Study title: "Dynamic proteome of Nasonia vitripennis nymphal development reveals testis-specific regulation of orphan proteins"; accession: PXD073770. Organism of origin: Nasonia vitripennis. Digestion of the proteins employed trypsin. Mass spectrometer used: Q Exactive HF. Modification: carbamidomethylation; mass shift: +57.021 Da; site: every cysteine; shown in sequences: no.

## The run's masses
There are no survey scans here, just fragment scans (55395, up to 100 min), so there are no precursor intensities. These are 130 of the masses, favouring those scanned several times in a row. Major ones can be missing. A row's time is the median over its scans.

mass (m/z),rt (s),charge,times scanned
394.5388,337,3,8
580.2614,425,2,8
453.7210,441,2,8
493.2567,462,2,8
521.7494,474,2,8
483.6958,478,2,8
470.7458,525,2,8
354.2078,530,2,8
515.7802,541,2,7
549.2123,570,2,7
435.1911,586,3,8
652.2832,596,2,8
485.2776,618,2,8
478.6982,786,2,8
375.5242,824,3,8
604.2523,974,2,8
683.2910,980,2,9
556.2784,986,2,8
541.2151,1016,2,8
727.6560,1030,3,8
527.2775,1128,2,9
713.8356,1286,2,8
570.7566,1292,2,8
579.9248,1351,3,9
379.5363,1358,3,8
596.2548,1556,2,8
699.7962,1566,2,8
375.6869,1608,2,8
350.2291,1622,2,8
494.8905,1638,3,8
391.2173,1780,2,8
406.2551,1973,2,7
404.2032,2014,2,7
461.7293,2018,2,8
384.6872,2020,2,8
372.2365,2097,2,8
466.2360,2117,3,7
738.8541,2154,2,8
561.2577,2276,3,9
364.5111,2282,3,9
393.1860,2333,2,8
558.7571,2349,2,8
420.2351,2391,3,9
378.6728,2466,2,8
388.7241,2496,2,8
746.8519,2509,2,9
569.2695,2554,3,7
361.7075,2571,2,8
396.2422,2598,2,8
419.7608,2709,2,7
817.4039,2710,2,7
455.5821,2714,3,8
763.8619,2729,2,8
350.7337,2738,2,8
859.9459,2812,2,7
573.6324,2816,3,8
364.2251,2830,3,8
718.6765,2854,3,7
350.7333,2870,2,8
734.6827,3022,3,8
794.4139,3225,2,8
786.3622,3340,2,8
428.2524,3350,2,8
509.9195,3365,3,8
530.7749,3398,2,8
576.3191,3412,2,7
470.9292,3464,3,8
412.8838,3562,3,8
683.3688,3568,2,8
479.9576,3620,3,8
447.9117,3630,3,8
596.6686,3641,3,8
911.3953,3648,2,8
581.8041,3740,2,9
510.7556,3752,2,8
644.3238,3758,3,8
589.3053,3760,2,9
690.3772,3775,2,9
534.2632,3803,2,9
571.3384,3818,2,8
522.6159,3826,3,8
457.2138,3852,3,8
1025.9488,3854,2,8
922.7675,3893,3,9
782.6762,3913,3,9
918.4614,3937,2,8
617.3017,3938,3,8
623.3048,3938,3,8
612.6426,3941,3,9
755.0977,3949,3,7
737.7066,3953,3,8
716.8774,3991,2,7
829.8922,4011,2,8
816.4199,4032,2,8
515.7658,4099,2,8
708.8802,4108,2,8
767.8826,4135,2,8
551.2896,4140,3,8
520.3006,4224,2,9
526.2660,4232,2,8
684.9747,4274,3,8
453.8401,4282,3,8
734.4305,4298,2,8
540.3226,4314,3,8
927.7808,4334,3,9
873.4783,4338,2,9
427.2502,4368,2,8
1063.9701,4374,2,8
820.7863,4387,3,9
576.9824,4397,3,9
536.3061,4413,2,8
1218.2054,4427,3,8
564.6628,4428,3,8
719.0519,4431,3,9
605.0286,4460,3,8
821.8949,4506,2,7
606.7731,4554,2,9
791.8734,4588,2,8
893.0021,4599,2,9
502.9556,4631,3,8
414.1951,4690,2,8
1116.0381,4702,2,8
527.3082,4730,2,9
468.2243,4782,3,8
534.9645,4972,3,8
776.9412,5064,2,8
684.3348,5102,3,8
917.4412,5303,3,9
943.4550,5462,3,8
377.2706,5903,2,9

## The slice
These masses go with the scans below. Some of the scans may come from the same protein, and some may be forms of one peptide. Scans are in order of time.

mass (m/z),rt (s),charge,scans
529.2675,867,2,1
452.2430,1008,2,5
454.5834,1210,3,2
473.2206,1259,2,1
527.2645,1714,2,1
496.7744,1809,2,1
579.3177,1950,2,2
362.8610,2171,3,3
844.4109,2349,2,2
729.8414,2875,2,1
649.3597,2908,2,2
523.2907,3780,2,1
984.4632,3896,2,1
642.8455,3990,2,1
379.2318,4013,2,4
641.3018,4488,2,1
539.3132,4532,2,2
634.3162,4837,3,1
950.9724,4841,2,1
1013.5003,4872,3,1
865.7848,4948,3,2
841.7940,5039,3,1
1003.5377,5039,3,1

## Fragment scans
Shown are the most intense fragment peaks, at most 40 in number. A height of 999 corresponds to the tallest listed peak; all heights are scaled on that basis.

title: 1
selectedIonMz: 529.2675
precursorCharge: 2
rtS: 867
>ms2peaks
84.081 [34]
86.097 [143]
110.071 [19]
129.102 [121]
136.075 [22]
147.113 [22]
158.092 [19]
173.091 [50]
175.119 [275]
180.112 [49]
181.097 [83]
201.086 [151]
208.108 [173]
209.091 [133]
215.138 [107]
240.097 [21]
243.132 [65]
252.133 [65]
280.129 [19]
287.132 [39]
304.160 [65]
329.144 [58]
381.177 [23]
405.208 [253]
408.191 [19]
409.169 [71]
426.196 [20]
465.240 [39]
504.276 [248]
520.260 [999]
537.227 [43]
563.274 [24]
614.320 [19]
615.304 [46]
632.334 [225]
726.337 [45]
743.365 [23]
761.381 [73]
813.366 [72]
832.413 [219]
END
Annotated peaks: 175.119 y1 +R, 304.160 y2 +E, 405.208 y3 +T, 504.276 y4 +V, 632.334 y5 +Q, 761.381 y6 +E, 832.413 y7 +A, 465.240 y8 2+ +P, 426.196 b4, 158.092 y1-NH3, 287.132 y2-NH3, 614.320 y5-H2O, 615.304 y5-NH3, 743.365 y6-H2O, 208.108 b2-H2O, 209.091 b2-NH3, 280.129 b3-NH3, 408.191 b4-H2O, 409.169 b4-NH3, 537.227 b5-NH3, 520.260 prec-H2O 2+, 173.091 internal AE-CO, 201.086 internal AE, 329.144 internal AEQ
Rank 1: QPAEQVTER (prob. 99%)

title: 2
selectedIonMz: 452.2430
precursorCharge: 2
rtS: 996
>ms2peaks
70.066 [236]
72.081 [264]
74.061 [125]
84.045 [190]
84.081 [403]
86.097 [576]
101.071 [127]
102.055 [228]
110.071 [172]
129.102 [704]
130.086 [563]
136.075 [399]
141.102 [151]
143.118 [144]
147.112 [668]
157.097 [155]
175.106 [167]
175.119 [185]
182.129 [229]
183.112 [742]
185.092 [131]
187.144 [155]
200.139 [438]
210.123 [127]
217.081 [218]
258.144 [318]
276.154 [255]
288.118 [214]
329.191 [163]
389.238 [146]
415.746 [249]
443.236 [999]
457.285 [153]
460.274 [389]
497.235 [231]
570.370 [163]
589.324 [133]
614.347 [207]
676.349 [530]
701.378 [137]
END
Annotated peaks: 147.112 y1 +K, 276.154 y2 +E, 389.238 y3 +I, 460.274 y4 +A, 676.349 y6 +SE, 129.102 y1-H2O, 130.086 y1-NH3, 258.144 y2-H2O, 210.123 b2-H2O, 497.235 b5-H2O, 101.071 a1, 200.139 a2, 443.236 prec-H2O 2+, 217.081 internal SE, 288.118 internal SEA, 72.081 imm(V), 84.045 imm(E-H2O), 84.081 imm(K-NH3), 86.097 imm(L/I), 102.055 imm(E)
Rank 1: QVSEAIEK (prob. 99%)

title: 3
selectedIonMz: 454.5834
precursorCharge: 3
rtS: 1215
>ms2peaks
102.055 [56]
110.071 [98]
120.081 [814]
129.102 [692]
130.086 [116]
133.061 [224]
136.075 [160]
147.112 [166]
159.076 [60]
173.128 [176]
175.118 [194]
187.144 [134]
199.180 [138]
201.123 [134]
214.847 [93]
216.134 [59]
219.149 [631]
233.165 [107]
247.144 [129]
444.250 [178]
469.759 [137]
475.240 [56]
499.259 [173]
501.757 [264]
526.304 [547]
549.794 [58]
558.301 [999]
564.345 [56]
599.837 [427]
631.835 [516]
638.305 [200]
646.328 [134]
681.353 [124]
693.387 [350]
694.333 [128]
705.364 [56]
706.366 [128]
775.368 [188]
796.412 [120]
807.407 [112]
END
Annotated peaks: 175.118 y1 +R, 444.250 y7 2+, 501.757 y8 2+ +D, 558.301 y9 2+ +I, 631.835 y10 2+ +F, 247.144 b2 +VF, 469.759 y8-CH4SO 2+, 526.304 y9-CH4SO 2+, 549.794 y9-NH3 2+, 599.837 y10-CH4SO 2+, 219.149 a2, 120.081 imm(F)
Rank 1: VFIDRPM(ox)KPSR (prob. 99%)

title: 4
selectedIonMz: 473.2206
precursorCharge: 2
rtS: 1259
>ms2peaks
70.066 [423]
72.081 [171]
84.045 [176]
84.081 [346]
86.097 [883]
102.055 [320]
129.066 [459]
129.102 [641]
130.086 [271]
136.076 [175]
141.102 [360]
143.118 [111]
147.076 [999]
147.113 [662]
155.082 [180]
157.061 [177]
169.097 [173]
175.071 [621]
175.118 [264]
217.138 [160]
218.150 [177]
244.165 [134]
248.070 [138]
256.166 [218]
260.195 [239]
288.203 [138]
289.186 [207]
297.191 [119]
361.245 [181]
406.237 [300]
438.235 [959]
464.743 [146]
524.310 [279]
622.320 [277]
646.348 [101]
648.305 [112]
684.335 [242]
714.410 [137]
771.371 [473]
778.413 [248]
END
Annotated peaks: 147.113 y1 +K, 260.195 y2 +L, 361.245 y3 +T, 524.310 y4 +Y, 684.335 y5 +C, 771.371 y6 +S, 175.071 b2 +SS, 129.102 y1-H2O, 130.086 y1-NH3, 157.061 b2-H2O, 147.076 a2, 248.070 internal SC, 84.081 imm(K-NH3), 86.097 imm(L/I), 136.076 imm(Y)
Rank 1: SSSCYTLK (prob. 99%)

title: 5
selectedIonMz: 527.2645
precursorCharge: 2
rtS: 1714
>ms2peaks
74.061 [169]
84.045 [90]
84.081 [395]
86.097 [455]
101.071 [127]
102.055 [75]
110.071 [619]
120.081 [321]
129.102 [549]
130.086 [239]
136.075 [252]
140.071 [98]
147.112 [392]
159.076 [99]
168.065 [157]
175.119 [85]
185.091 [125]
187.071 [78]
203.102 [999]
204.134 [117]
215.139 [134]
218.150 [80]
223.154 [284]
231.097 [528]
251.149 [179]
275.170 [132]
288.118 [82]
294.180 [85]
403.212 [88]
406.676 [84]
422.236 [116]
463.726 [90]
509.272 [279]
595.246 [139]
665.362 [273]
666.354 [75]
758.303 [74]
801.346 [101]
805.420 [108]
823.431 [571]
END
Annotated peaks: 147.112 y1 +K, 204.134 y2 +G, 275.170 y3 +A, 422.236 y4 +F, 509.272 y5 +S, 665.362 y7 +GV, 823.431 y9 +GT, 231.097 b2 +TE, 288.118 b3 +G, 129.102 y1-H2O, 130.086 y1-NH3, 805.420 y9-H2O, 403.212 y9-H2O 2+, 74.061 a1, 203.102 a2, 159.076 internal GT, 187.071 internal EG, 84.045 imm(E-H2O), 84.081 imm(K-NH3), 102.055 imm(E), 120.081 imm(F)
Rank 1: TEGTGVSFAGK (prob. 99%)

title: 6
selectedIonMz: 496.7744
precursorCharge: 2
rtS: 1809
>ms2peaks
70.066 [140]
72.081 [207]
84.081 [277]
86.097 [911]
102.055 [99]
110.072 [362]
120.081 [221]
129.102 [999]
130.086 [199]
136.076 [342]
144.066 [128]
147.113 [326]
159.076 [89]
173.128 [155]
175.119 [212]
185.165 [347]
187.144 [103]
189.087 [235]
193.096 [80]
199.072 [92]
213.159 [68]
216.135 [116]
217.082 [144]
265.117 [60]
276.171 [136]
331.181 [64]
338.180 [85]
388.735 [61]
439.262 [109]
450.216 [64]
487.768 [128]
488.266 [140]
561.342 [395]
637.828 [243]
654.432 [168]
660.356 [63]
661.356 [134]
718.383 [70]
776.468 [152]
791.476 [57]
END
Annotated peaks: 147.113 y1 +K, 561.342 y5, 776.468 y7 +SK, 388.735 y7 2+, 439.262 y8 2+ +T, 217.082 b2 +DT, 129.102 y1-H2O, 130.086 y1-NH3, 199.072 b2-H2O, 189.087 a2, 487.768 prec-H2O 2+, 488.266 prec-NH3 2+, 216.135 internal SK, 70.066 imm(P), 84.081 imm(K-NH3), 86.097 imm(L/I), 120.081 imm(F)
Rank 1: DTSKPFGLK (prob. 99%)

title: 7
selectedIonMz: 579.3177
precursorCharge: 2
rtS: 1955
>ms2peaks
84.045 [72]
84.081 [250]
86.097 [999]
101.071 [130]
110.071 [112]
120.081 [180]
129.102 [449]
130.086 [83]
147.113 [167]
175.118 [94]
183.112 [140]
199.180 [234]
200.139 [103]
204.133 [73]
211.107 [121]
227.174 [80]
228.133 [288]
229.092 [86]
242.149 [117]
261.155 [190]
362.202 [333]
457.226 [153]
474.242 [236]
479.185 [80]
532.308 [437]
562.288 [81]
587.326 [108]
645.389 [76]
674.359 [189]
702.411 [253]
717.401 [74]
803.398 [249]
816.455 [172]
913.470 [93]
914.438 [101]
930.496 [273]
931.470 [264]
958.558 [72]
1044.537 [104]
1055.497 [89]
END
Annotated peaks: 147.113 y1 +K, 204.133 y2 +G, 261.155 y3 +G, 362.202 y4 +T, 532.308 y6 +GI, 645.389 y7 +L, 702.411 y8 +G, 816.455 y9 +N, 930.496 y10 +N, 1044.537 y11 +N, 228.133 b2 +LN, 129.102 y1-H2O, 130.086 y1-NH3, 913.470 y10-NH3, 211.107 b2-NH3, 200.139 a2, 229.092 internal NN, 84.081 imm(K-NH3), 86.097 imm(L/I)
Rank 1: LNNNGLGITGGK (prob. 99%)

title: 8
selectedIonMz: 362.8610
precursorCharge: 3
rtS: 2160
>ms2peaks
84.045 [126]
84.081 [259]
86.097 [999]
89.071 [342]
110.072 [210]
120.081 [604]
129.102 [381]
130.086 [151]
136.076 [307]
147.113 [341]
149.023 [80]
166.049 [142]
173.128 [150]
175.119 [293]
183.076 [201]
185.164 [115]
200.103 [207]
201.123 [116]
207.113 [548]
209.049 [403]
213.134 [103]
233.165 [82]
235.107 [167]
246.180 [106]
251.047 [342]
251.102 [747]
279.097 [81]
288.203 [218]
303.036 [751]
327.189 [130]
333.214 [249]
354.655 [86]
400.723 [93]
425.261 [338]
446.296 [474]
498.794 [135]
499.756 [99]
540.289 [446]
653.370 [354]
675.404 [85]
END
Annotated peaks: 175.119 y1 +R, 288.203 y2 +I, 425.261 y3 +H, 213.134 y3 2+, 540.289 y4 +D, 653.370 y5 +I, 327.189 y5 2+, 400.723 y6 2+ +F, 200.103 b2 +AQ, 499.756 y8-NH3 2+, 183.076 b2-NH3, 84.045 imm(Q-NH3), 86.097 imm(L/I), 110.072 imm(H), 120.081 imm(F)
Rank 1: AQSFIDHIR (prob. 99%)

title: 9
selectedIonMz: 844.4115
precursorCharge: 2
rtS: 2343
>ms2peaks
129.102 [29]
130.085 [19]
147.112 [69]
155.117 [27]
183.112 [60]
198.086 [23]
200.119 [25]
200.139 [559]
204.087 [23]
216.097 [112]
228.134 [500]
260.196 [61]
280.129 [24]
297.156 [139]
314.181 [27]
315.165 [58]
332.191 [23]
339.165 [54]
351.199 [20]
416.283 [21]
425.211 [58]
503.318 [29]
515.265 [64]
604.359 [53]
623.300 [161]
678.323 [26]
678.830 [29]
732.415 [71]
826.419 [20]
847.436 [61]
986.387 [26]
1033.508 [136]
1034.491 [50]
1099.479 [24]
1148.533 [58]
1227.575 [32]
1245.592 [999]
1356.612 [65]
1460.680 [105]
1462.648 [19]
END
Annotated peaks: 147.112 y1 +K, 260.196 y2 +L, 416.283 y4 +GV, 503.318 y5 +S, 604.359 y6 +T, 732.415 y7 +Q, 847.436 y8 +D, 1033.508 y10 +GE, 1148.533 y11 +D, 1245.592 y12 +P, 623.300 y12 2+, 1460.680 y14 +SQ, 228.134 b2 +NL, 315.165 b3 +S, 129.102 y1-H2O, 130.085 y1-NH3, 1227.575 y12-H2O, 1356.612 y13-NH3, 678.323 y13-H2O 2+, 297.156 b3-H2O, 425.211 b4-H2O, 200.139 a2, 198.086 internal SQ-H2O, 216.097 internal SQ, 678.830 y13-H2O 2+ iso1
Rank 1: NLSQPDGEDQTSGVLK (prob. 99%)

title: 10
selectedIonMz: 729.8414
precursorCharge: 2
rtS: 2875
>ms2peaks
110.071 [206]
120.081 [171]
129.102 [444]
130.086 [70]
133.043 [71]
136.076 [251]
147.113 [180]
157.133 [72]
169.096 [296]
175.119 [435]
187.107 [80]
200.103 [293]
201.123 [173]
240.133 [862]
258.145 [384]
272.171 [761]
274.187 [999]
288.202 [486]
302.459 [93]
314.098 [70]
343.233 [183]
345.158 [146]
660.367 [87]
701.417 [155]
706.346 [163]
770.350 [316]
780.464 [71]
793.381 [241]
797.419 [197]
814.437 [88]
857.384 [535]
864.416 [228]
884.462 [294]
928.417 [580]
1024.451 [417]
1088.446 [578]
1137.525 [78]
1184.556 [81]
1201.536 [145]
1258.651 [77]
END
Annotated peaks: 175.119 y1 +R, 288.202 y2 +I, 770.350 y6, 857.384 y7 +S, 928.417 y8 +A, 1088.446 y9 +C, 1201.536 y10 +L, 187.107 b2 +VS, 258.145 b3 +A, 793.381 y7-CH4SO, 864.416 y8-CH4SO, 1024.451 y9-CH4SO, 169.096 b2-H2O, 240.133 b3-H2O, 345.158 internal ALC, 133.043 imm(C(cam)), 136.076 imm(Y)
Rank 1: VSALCASGYM(ox)DIR (prob. 99%)

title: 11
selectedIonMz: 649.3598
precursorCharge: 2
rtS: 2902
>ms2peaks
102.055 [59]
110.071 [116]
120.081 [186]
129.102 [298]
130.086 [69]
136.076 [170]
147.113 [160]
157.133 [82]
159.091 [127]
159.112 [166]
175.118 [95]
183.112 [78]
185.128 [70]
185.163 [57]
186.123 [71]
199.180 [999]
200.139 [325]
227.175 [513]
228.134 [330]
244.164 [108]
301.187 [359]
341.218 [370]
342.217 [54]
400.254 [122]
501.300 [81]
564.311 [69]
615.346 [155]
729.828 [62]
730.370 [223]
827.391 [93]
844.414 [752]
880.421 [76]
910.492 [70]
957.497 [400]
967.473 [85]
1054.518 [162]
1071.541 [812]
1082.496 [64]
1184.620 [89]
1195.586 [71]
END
Annotated peaks: 147.113 y1 +K, 244.164 y2 +P, 301.187 y3 +G, 400.254 y4 +V, 501.300 y5 +T, 615.346 y6 +N, 730.370 y7 +D, 844.414 y8 +N, 957.497 y9 +L, 1071.541 y10 +N, 1184.620 y11 +L, 227.175 b2 +IL, 341.218 b3 +N, 129.102 y1-H2O, 130.086 y1-NH3, 827.391 y8-NH3, 1054.518 y10-NH3, 199.180 a2, 200.139 internal LN-CO, 228.134 internal LN
Rank 1: ILNLNDNTVGPK (prob. 99%)

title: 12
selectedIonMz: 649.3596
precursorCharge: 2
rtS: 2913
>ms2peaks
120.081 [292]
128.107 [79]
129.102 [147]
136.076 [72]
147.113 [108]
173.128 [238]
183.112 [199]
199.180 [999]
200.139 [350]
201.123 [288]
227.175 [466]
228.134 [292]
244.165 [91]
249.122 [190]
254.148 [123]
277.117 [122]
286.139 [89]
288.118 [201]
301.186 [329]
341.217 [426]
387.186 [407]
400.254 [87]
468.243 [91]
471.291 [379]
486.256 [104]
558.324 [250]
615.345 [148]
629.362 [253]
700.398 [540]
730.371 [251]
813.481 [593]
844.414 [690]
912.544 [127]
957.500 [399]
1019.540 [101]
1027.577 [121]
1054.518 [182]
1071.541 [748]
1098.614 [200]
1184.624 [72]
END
The same precursor as scan 11 and at about the same time. Shared peaks include that scan's y3, y4, y6, y7, y8, y9, y10 and y11.
Annotated peaks: 147.113 y1 +K, 244.165 y2 +P, 301.186 y3 +G, 400.254 y4 +V, 615.345 y6 +NT, 730.371 y7 +D, 844.414 y8 +N, 957.500 y9 +L, 1071.541 y10 +N, 1184.624 y11 +L, 227.175 b2 +IL, 341.217 b3 +N, 129.102 y1-H2O, 1054.518 y10-NH3, 199.180 a2, 200.139 internal LN-CO, 228.134 internal LN, 254.148 internal VGP
Rank 1: ILNLNDNTVGPK (prob. 99%)
Apparently also in the isolation window: VTADVIAASPNLK (2+, m/z 649.87): 201.123 b2, 387.186 b4, 471.291 y4, 486.256 b5, 558.324 y5, 629.362 y6, 700.398 y7, 813.481 y8, 912.544 y9, 1027.577 y10, 1098.614 y11

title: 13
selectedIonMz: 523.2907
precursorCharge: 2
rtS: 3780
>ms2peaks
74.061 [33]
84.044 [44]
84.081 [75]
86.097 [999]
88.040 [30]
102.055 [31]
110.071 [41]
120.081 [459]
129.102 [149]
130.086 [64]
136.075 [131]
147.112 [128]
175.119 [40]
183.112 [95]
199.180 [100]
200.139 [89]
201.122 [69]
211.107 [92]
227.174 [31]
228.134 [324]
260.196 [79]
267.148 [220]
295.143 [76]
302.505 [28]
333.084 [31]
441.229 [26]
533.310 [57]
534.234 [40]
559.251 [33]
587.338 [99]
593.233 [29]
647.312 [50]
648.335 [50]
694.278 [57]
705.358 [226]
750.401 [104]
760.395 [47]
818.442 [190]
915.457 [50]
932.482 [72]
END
Annotated peaks: 147.112 y1 +K, 260.196 y2 +L, 533.310 y4 +CL, 648.335 y5 +D, 705.358 y6 +G, 818.442 y7 +L, 932.482 y8 +N, 228.134 b2 +LN, 129.102 y1-H2O, 130.086 y1-NH3, 915.457 y8-NH3, 211.107 b2-NH3, 200.139 a2, 199.180 internal LL-CO, 227.174 internal LL, 333.084 internal GDC, 84.081 imm(K-NH3), 86.097 imm(L/I), 88.040 imm(D)
Rank 1: LNLGDCLLK (prob. 99%)

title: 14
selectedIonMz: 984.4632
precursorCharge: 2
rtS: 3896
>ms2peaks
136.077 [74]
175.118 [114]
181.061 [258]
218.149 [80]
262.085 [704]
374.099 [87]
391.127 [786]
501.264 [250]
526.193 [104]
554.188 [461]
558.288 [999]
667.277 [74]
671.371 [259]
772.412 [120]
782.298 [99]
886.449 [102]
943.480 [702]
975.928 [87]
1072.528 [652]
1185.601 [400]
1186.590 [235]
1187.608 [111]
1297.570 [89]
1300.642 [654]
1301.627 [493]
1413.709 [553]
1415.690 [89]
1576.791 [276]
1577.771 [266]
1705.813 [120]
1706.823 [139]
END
Annotated peaks: 218.149 y2 +AK, 501.264 y5 +PDA, 558.288 y6 +G, 671.371 y7 +L, 772.412 y8 +T, 886.449 y9 +N, 943.480 y10 +G, 1072.528 y11 +E, 1185.601 y12 +L, 1300.642 y13 +D, 1413.709 y14 +L, 1576.791 y15 +Y, 1705.813 y16 +E, 262.085 b2 +NM(ox), 391.127 b3 +E, 554.188 b4 +Y, 667.277 b5 +L, 782.298 b6 +D, 374.099 b3-NH3, 526.193 a4, 136.077 imm(Y), 1706.823 y16 iso1
Rank 1: NM(ox)EYLDLEGNTLGPDAAK isolated at M+1 (prob. 99%)

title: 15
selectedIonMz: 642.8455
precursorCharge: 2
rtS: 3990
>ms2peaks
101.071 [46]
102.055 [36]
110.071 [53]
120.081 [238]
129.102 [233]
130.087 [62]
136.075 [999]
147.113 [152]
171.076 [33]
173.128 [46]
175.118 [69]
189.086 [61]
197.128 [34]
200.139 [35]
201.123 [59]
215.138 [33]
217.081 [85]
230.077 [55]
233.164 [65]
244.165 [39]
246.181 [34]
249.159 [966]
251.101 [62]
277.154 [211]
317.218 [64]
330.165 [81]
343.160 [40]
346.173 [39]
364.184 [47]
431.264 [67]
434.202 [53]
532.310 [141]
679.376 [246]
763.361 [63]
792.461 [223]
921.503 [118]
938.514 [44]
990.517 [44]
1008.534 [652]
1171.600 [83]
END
Annotated peaks: 147.113 y1 +K, 246.181 y2 +V, 317.218 y3 +A, 431.264 y4 +N, 532.310 y5 +T, 679.376 y6 +F, 792.461 y7 +L, 921.503 y8 +E, 1008.534 y9 +S, 1171.600 y10 +Y, 277.154 b2 +LY, 364.184 b3 +S, 129.102 y1-H2O, 130.087 y1-NH3, 990.517 y9-H2O, 346.173 b3-H2O, 249.159 a2, 189.086 internal SE-CO, 217.081 internal SE, 251.101 internal YS, 330.165 internal SEL, 434.202 internal FTNA, 102.055 imm(E), 120.081 imm(F), 136.075 imm(Y)
Rank 1: LYSELFTNAVK (prob. 99%)

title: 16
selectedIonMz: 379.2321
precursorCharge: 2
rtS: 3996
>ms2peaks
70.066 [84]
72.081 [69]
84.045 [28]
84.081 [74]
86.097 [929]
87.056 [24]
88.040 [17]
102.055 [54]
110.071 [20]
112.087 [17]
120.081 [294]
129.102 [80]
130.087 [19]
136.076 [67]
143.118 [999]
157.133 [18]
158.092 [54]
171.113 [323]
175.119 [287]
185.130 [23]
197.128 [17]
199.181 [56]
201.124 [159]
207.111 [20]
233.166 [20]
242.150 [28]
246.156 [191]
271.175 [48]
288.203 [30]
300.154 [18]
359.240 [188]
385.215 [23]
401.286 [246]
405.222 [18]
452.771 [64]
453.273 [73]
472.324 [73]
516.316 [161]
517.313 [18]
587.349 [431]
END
Annotated peaks: 175.119 y1 +R, 288.203 y2 +L, 401.286 y3 +L, 516.316 y4 +D, 587.349 y5 +A, 171.113 b2 +GL, 242.150 b3 +A, 158.092 y1-NH3, 271.175 y2-NH3, 143.118 a2, 157.133 internal LA-CO, 185.130 internal LA, 300.154 internal LAD, 86.097 imm(L/I), 88.040 imm(D), 112.087 imm(R-NH3)
Rank 1: GLADLLR (prob. 95%)

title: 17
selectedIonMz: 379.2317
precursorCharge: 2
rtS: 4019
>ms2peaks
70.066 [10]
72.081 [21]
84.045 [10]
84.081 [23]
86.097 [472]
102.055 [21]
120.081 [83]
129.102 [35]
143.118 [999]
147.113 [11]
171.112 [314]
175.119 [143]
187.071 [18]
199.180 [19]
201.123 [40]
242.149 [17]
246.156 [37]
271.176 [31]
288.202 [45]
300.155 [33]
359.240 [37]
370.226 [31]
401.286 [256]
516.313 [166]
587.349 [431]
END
Same precursor as scan 16 and at about the same time. Shared peaks include that scan's b2, b3, y1, y2, y3, y4 and y5.
Annotated peaks: 175.119 y1 +R, 288.202 y2 +L, 401.286 y3 +L, 516.313 y4 +D, 587.349 y5 +A, 171.112 b2 +GL, 242.149 b3 +A, 271.176 y2-NH3, 143.118 a2, 370.226 prec-H2O 2+, 187.071 internal AD, 300.155 internal LAD, 86.097 imm(L/I)
Rank 1: GLADLLR (prob. 99%)

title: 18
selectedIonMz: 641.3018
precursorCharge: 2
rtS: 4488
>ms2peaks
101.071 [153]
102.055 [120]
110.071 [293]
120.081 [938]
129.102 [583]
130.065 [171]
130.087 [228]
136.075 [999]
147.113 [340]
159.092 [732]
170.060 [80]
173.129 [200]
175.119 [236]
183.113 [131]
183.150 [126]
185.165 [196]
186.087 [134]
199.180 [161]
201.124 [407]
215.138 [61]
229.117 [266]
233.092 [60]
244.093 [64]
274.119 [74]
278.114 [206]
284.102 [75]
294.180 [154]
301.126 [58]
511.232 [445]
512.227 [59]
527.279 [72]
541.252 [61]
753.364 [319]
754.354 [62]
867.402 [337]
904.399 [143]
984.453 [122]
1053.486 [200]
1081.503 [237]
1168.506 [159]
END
Annotated peaks: 147.113 y1 +K, 294.180 y2 +F, 511.232 y4 +GC, 753.364 y6 +LE, 867.402 y7 +N, 1053.486 y8 +W, 1168.506 y9 +D, 229.117 b2 +ID, 129.102 y1-H2O, 130.087 y1-NH3, 201.124 a2, 102.055 imm(E), 120.081 imm(F), 159.092 imm(W)
Rank 1: IDWNLEGCFK (prob. 99%)

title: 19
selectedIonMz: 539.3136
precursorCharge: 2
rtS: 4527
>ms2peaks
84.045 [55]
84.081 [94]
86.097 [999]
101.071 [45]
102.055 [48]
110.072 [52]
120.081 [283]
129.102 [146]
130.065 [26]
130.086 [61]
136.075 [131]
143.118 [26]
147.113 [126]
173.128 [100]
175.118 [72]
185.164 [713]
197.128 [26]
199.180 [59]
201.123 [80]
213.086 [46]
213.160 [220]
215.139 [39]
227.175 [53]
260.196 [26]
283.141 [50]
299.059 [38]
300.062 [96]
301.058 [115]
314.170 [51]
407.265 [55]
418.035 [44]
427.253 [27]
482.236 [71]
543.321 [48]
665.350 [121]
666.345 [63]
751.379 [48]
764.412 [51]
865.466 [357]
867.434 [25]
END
Annotated peaks: 147.113 y1 +K, 260.196 y2 +L, 407.265 y3 +F, 665.350 y5 +EE, 764.412 y6 +V, 865.466 y7 +T, 213.160 b2 +VI, 129.102 y1-H2O, 130.086 y1-NH3, 185.164 a2, 173.128 internal TV-CO, 197.128 internal IT-H2O, 201.123 internal TV, 215.139 internal IT, 84.045 imm(E-H2O), 84.081 imm(K-NH3), 86.097 imm(L/I), 102.055 imm(E), 120.081 imm(F)
Rank 1: VITVEEFLK (prob. 99%)

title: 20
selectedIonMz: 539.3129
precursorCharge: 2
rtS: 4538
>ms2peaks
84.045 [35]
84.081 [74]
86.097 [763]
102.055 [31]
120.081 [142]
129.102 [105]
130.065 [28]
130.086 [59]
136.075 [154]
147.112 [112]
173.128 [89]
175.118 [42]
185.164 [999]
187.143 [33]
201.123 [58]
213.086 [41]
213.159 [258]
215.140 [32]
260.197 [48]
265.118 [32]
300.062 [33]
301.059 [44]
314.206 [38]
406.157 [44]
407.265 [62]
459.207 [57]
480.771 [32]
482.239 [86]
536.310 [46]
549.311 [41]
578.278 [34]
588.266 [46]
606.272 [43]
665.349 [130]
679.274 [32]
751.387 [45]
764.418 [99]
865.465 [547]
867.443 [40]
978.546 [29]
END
The same precursor as scan 19 and at about the same time. Shared peaks include that scan's b2, y1, y2, y3, y5, y6 and y7.
Annotated peaks: 147.112 y1 +K, 260.197 y2 +L, 407.265 y3 +F, 536.310 y4 +E, 665.349 y5 +E, 764.418 y6 +V, 865.465 y7 +T, 978.546 y8 +I, 213.159 b2 +VI, 314.206 b3 +T, 129.102 y1-H2O, 130.086 y1-NH3, 480.771 y8-H2O 2+, 185.164 a2, 173.128 internal TV-CO, 187.143 internal IT-CO, 201.123 internal TV, 215.140 internal IT, 406.157 internal EEF, 459.207 internal TVEE, 84.045 imm(E-H2O), 84.081 imm(K-NH3), 86.097 imm(L/I), 102.055 imm(E), 120.081 imm(F)
Rank 1: VITVEEFLK (prob. 99%)

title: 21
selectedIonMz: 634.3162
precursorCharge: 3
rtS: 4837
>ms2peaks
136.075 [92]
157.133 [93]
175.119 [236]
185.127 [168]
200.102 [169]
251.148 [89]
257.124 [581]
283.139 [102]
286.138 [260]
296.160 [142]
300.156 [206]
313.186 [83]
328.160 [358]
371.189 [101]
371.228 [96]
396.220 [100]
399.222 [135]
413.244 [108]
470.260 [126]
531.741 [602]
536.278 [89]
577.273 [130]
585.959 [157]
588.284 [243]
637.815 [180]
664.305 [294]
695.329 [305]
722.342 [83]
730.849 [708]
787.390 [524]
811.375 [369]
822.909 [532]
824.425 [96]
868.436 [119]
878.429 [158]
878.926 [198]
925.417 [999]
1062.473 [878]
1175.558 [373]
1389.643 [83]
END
Annotated peaks: 175.119 y1 +R, 577.273 y4 +CLE, 664.305 y5 +S, 811.375 y6 +F, 925.417 y7 +N, 1062.473 y8 +H, 531.741 y8 2+, 1175.558 y9 +L, 588.284 y9 2+, 637.815 y10 2+ +V, 1389.643 y11 +D, 695.329 y11 2+, 730.849 y12 2+ +A, 787.390 y13 2+ +L, 822.909 y14 2+ +A, 257.124 b3 +GAQ, 328.160 b4 +A, 722.342 y12-NH3 2+, 878.429 y15-NH3 2+, 157.133 internal AL-CO, 185.127 internal AL, 200.102 internal AQ, 251.148 internal LH, 300.156 internal LAD, 313.186 internal QAL, 371.189 internal ALAD, 878.926 y15-NH3 2+ iso1
Rank 1: GAQALADVLHNFSCLER (prob. 99%)
Apparently also in the isolation window: GDLIAYIESASK (2+, m/z 633.83): 286.138 b3, 399.222 b4, 470.260 b5, 868.436 y8

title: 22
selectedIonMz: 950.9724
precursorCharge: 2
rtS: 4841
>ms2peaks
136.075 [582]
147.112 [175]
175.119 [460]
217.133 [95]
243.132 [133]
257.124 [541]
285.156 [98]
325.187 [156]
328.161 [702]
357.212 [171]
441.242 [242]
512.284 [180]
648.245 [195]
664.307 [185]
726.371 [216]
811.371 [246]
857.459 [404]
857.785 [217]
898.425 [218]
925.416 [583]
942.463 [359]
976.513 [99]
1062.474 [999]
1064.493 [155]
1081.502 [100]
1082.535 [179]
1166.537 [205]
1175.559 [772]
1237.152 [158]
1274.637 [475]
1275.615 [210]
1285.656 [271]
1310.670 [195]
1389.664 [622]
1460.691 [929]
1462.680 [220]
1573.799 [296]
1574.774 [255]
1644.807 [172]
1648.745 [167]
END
The same neutral mass as scan 21, at another charge and at about the same time. Shared peaks include scan 21's b4, y1, y5, y6, y7, y8, y9 and y11.
Annotated peaks: 175.119 y1 +R, 664.307 y5, 811.371 y6 +F, 925.416 y7 +N, 1062.474 y8 +H, 1175.559 y9 +L, 1274.637 y10 +V, 1389.664 y11 +D, 1460.691 y12 +A, 1573.799 y13 +L, 1644.807 y14 +A, 257.124 b3 +GAQ, 328.161 b4 +A, 441.242 b5 +L, 512.284 b6 +A, 726.371 b8 +DV, 976.513 b10 +LH, 942.463 prec-NH3 2+, 243.132 internal LE
Rank 1: GAQALADVLHNFSCLER (prob. 99%)

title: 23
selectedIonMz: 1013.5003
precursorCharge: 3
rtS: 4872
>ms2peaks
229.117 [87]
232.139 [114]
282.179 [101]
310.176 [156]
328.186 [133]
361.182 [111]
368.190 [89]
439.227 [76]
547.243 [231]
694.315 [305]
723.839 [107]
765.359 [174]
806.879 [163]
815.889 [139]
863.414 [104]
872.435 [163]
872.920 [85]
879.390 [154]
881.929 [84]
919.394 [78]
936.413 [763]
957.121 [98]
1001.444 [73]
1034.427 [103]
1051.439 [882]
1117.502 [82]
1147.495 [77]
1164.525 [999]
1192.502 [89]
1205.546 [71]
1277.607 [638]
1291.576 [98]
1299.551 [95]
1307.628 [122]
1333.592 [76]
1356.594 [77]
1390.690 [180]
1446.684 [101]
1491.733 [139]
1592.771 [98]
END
Annotated peaks: 232.139 y2 +GR, 361.182 y3 +E, 547.243 y5 +GE, 694.315 y6 +F, 765.359 y7 +A, 879.390 y8 +N, 936.413 y9 +G, 1051.439 y10 +D, 1164.525 y11 +L, 1277.607 y12 +I, 1390.690 y13 +L, 1491.733 y14 +T, 1592.771 y15 +T, 1205.546 b13, 1333.592 b14 +Q, 1446.684 b15 +L, 723.839 b15 2+, 919.394 y9-NH3, 1147.495 y11-NH3, 368.190 b5-H2O, 439.227 b6-H2O, 815.889 b17-H2O 2+, 872.435 b18-H2O 2+, 872.920 b18-NH3 2+, 229.117 internal LD
Rank 1: GAGSIADAM(ox)ADKTQLTTLILDGNAFGEEGR (prob. 99%)

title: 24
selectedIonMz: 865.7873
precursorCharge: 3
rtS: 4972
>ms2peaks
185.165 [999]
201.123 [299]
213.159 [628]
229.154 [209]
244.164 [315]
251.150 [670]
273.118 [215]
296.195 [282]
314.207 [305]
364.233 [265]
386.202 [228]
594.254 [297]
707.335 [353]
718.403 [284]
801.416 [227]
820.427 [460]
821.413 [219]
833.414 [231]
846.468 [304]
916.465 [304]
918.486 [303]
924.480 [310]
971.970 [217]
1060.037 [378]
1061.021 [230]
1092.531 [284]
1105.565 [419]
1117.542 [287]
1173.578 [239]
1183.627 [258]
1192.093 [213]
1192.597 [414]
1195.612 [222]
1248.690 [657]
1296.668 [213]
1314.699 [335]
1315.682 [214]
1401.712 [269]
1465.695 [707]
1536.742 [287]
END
Annotated peaks: 594.254 y5, 707.335 y6 +L, 820.427 y7 +L, 1465.695 y13, 1536.742 y14 +A, 1192.093 y21 2+, 213.159 b2 +VI, 314.207 b3 +T, 296.195 b3-H2O, 185.165 a2, 1192.597 y21 2+ iso1
Rank 1: VITVEEFLKAPTGENFLLM(ox)QGDK (prob. 90%)

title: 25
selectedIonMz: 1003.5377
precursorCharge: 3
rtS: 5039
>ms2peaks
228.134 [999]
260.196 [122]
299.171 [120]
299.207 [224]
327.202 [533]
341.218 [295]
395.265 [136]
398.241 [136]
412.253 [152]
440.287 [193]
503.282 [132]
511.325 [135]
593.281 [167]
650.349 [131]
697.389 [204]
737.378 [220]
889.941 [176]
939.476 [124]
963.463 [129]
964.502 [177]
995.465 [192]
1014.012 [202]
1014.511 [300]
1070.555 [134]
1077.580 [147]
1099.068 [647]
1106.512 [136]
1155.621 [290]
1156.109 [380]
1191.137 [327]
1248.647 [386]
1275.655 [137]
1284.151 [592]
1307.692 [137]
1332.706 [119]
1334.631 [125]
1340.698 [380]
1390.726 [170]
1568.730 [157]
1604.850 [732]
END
Annotated peaks: 260.196 y2 +IK, 503.282 y4 +NE, 650.349 y5 +F, 737.378 y6 +S, 964.502 y8 +NL, 1077.580 y9 +L, 1307.692 y11 +TE, 1604.850 y14 +PSL, 1014.012 y18 2+, 1070.555 y19 2+ +I, 1099.068 y20 2+ +G, 1155.621 y21 2+ +L, 1191.137 y22 2+ +A, 1248.647 y23 2+ +D, 1284.151 y24 2+ +A, 1340.698 y25 2+ +L, 228.134 b3 +GAV, 327.202 b4 +V, 440.287 b5 +L, 511.325 b6 +A, 697.389 b8 +DA, 1275.655 y24-NH3 2+, 299.207 a4, 341.218 internal LNL, 398.241 internal LGIN, 1014.511 y18 2+ iso1
Rank 1: GAVVLADALGINGNHPSLTELNLSFNEIK isolated at M+2 (prob. 99%)

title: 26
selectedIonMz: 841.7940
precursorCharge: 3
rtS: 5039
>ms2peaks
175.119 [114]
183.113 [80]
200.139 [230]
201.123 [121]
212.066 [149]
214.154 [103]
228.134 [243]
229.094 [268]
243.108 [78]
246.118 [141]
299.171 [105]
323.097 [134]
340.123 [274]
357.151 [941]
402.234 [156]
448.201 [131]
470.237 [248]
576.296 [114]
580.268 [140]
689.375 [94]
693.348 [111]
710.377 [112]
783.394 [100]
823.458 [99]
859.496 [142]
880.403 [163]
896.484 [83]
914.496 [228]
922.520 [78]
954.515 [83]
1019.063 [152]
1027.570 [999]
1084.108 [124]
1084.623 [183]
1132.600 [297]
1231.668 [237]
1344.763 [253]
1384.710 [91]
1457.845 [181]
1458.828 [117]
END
Annotated peaks: 448.201 y4, 576.296 y5 +K, 689.375 y6 +L, 859.496 y8 +GL, 1132.600 y10 +CL, 1231.668 y11 +V, 1344.763 y12 +L, 1457.845 y13 +L, 1027.570 y19 2+, 1084.108 y20 2+ +I, 229.094 b2 +NN, 357.151 b3 +Q, 470.237 b4 +I, 1019.063 y19-NH3 2+, 212.066 b2-NH3, 340.123 b3-NH3, 183.113 internal SL-H2O, 200.139 internal LN-CO, 201.123 internal SL, 228.134 internal LN, 243.108 internal NQ, 299.171 internal NAL
Rank 1: NNQIPSLNNALLVCLGLLKGEDK (prob. 99%)

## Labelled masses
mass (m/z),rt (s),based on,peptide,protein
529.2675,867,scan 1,QPAEQVTER,Ran-GTPase activating protein 1 C-terminal domain-containing protein (A0A7M7HD47)
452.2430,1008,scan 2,QVSEAIEK,Ran-GTPase activating protein 1 C-terminal domain-containing protein (A0A7M7HD47)
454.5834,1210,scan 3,VFIDRPM(ox)KPSR,Ran-GTPase activating protein 1 C-terminal domain-containing protein (A0A7M7HD47)
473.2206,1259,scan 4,SSSCYTLK,Ran-GTPase activating protein 1 C-terminal domain-containing protein (A0A7M7HD47)
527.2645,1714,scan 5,TEGTGVSFAGK,Ran-GTPase activating protein 1 C-terminal domain-containing protein (A0A7M7HD47)
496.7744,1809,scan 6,DTSKPFGLK,Ran-GTPase activating protein 1 C-terminal domain-containing protein (A0A7M7HD47)
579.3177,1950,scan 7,LNNNGLGITGGK,Ran-GTPase activating protein 1 C-terminal domain-containing protein (A0A7M7HD47)
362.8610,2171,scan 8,AQSFIDHIR,Ran-GTPase activating protein 1 C-terminal domain-containing protein (A0A7M7HD47)
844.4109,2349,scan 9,NLSQPDGEDQTSGVLK,Ran-GTPase activating protein 1 C-terminal domain-containing protein (A0A7M7HD47)
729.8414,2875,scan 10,VSALCASGYM(ox)DIR,Ran-GTPase activating protein 1 C-terminal domain-containing protein (A0A7M7HD47)
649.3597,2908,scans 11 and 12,ILNLNDNTVGPK,Ran-GTPase activating protein 1 C-terminal domain-containing protein (A0A7M7HD47)
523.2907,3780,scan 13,LNLGDCLLK,Ran-GTPase activating protein 1 C-terminal domain-containing protein (A0A7M7HD47)
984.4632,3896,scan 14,NM(ox)EYLDLEGNTLGPDAAK isolated at M+1,Ran-GTPase activating protein 1 C-terminal domain-containing protein (A0A7M7HD47)
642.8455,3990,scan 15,LYSELFTNAVK,Ran-GTPase activating protein 1 C-terminal domain-containing protein (A0A7M7HD47)
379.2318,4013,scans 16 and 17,GLADLLR,Ran-GTPase activating protein 1 C-terminal domain-containing protein (A0A7M7HD47)
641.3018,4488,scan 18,IDWNLEGCFK,Ran-GTPase activating protein 1 C-terminal domain-containing protein (A0A7M7HD47)
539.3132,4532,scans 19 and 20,VITVEEFLK,Ran-GTPase activating protein 1 C-terminal domain-containing protein (A0A7M7HD47)
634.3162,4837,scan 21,GAQALADVLHNFSCLER,Ran-GTPase activating protein 1 C-terminal domain-containing protein (A0A7M7HD47)
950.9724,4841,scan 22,GAQALADVLHNFSCLER,Ran-GTPase activating protein 1 C-terminal domain-containing protein (A0A7M7HD47)
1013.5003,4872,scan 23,GAGSIADAM(ox)ADKTQLTTLILDGNAFGEEGR,Ran-GTPase activating protein 1 C-terminal domain-containing protein (A0A7M7HD47)
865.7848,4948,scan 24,VITVEEFLKAPTGENFLLM(ox)QGDK,Ran-GTPase activating protein 1 C-terminal domain-containing protein (A0A7M7HD47)
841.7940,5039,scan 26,NNQIPSLNNALLVCLGLLKGEDK,Ran-GTPase activating protein 1 C-terminal domain-containing protein (A0A7M7HD47)
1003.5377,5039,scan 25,GAVVLADALGINGNHPSLTELNLSFNEIK isolated at M+2,Ran-GTPase activating protein 1 C-terminal domain-containing protein (A0A7M7HD47)

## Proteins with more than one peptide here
- Scans 1, 2, 3, 4, 5, 6, 7, 8, 9, 10, 11, 12, 13, 14, 15, 16, 17, 18, 19, 20, 21, 22, 23, 24, 25 and 26: 22 peptides of Ran-GTPase activating protein 1 C-terminal domain-containing protein (100122043, A0A7M7HD47). These scans cover residues 20-30, 42-49, 52-69, 134-148, 152-163, 179-187, 244-281, 284-312, 315-344, 411-458, 463-518, 523-532 and 553-563 of its 587 residues.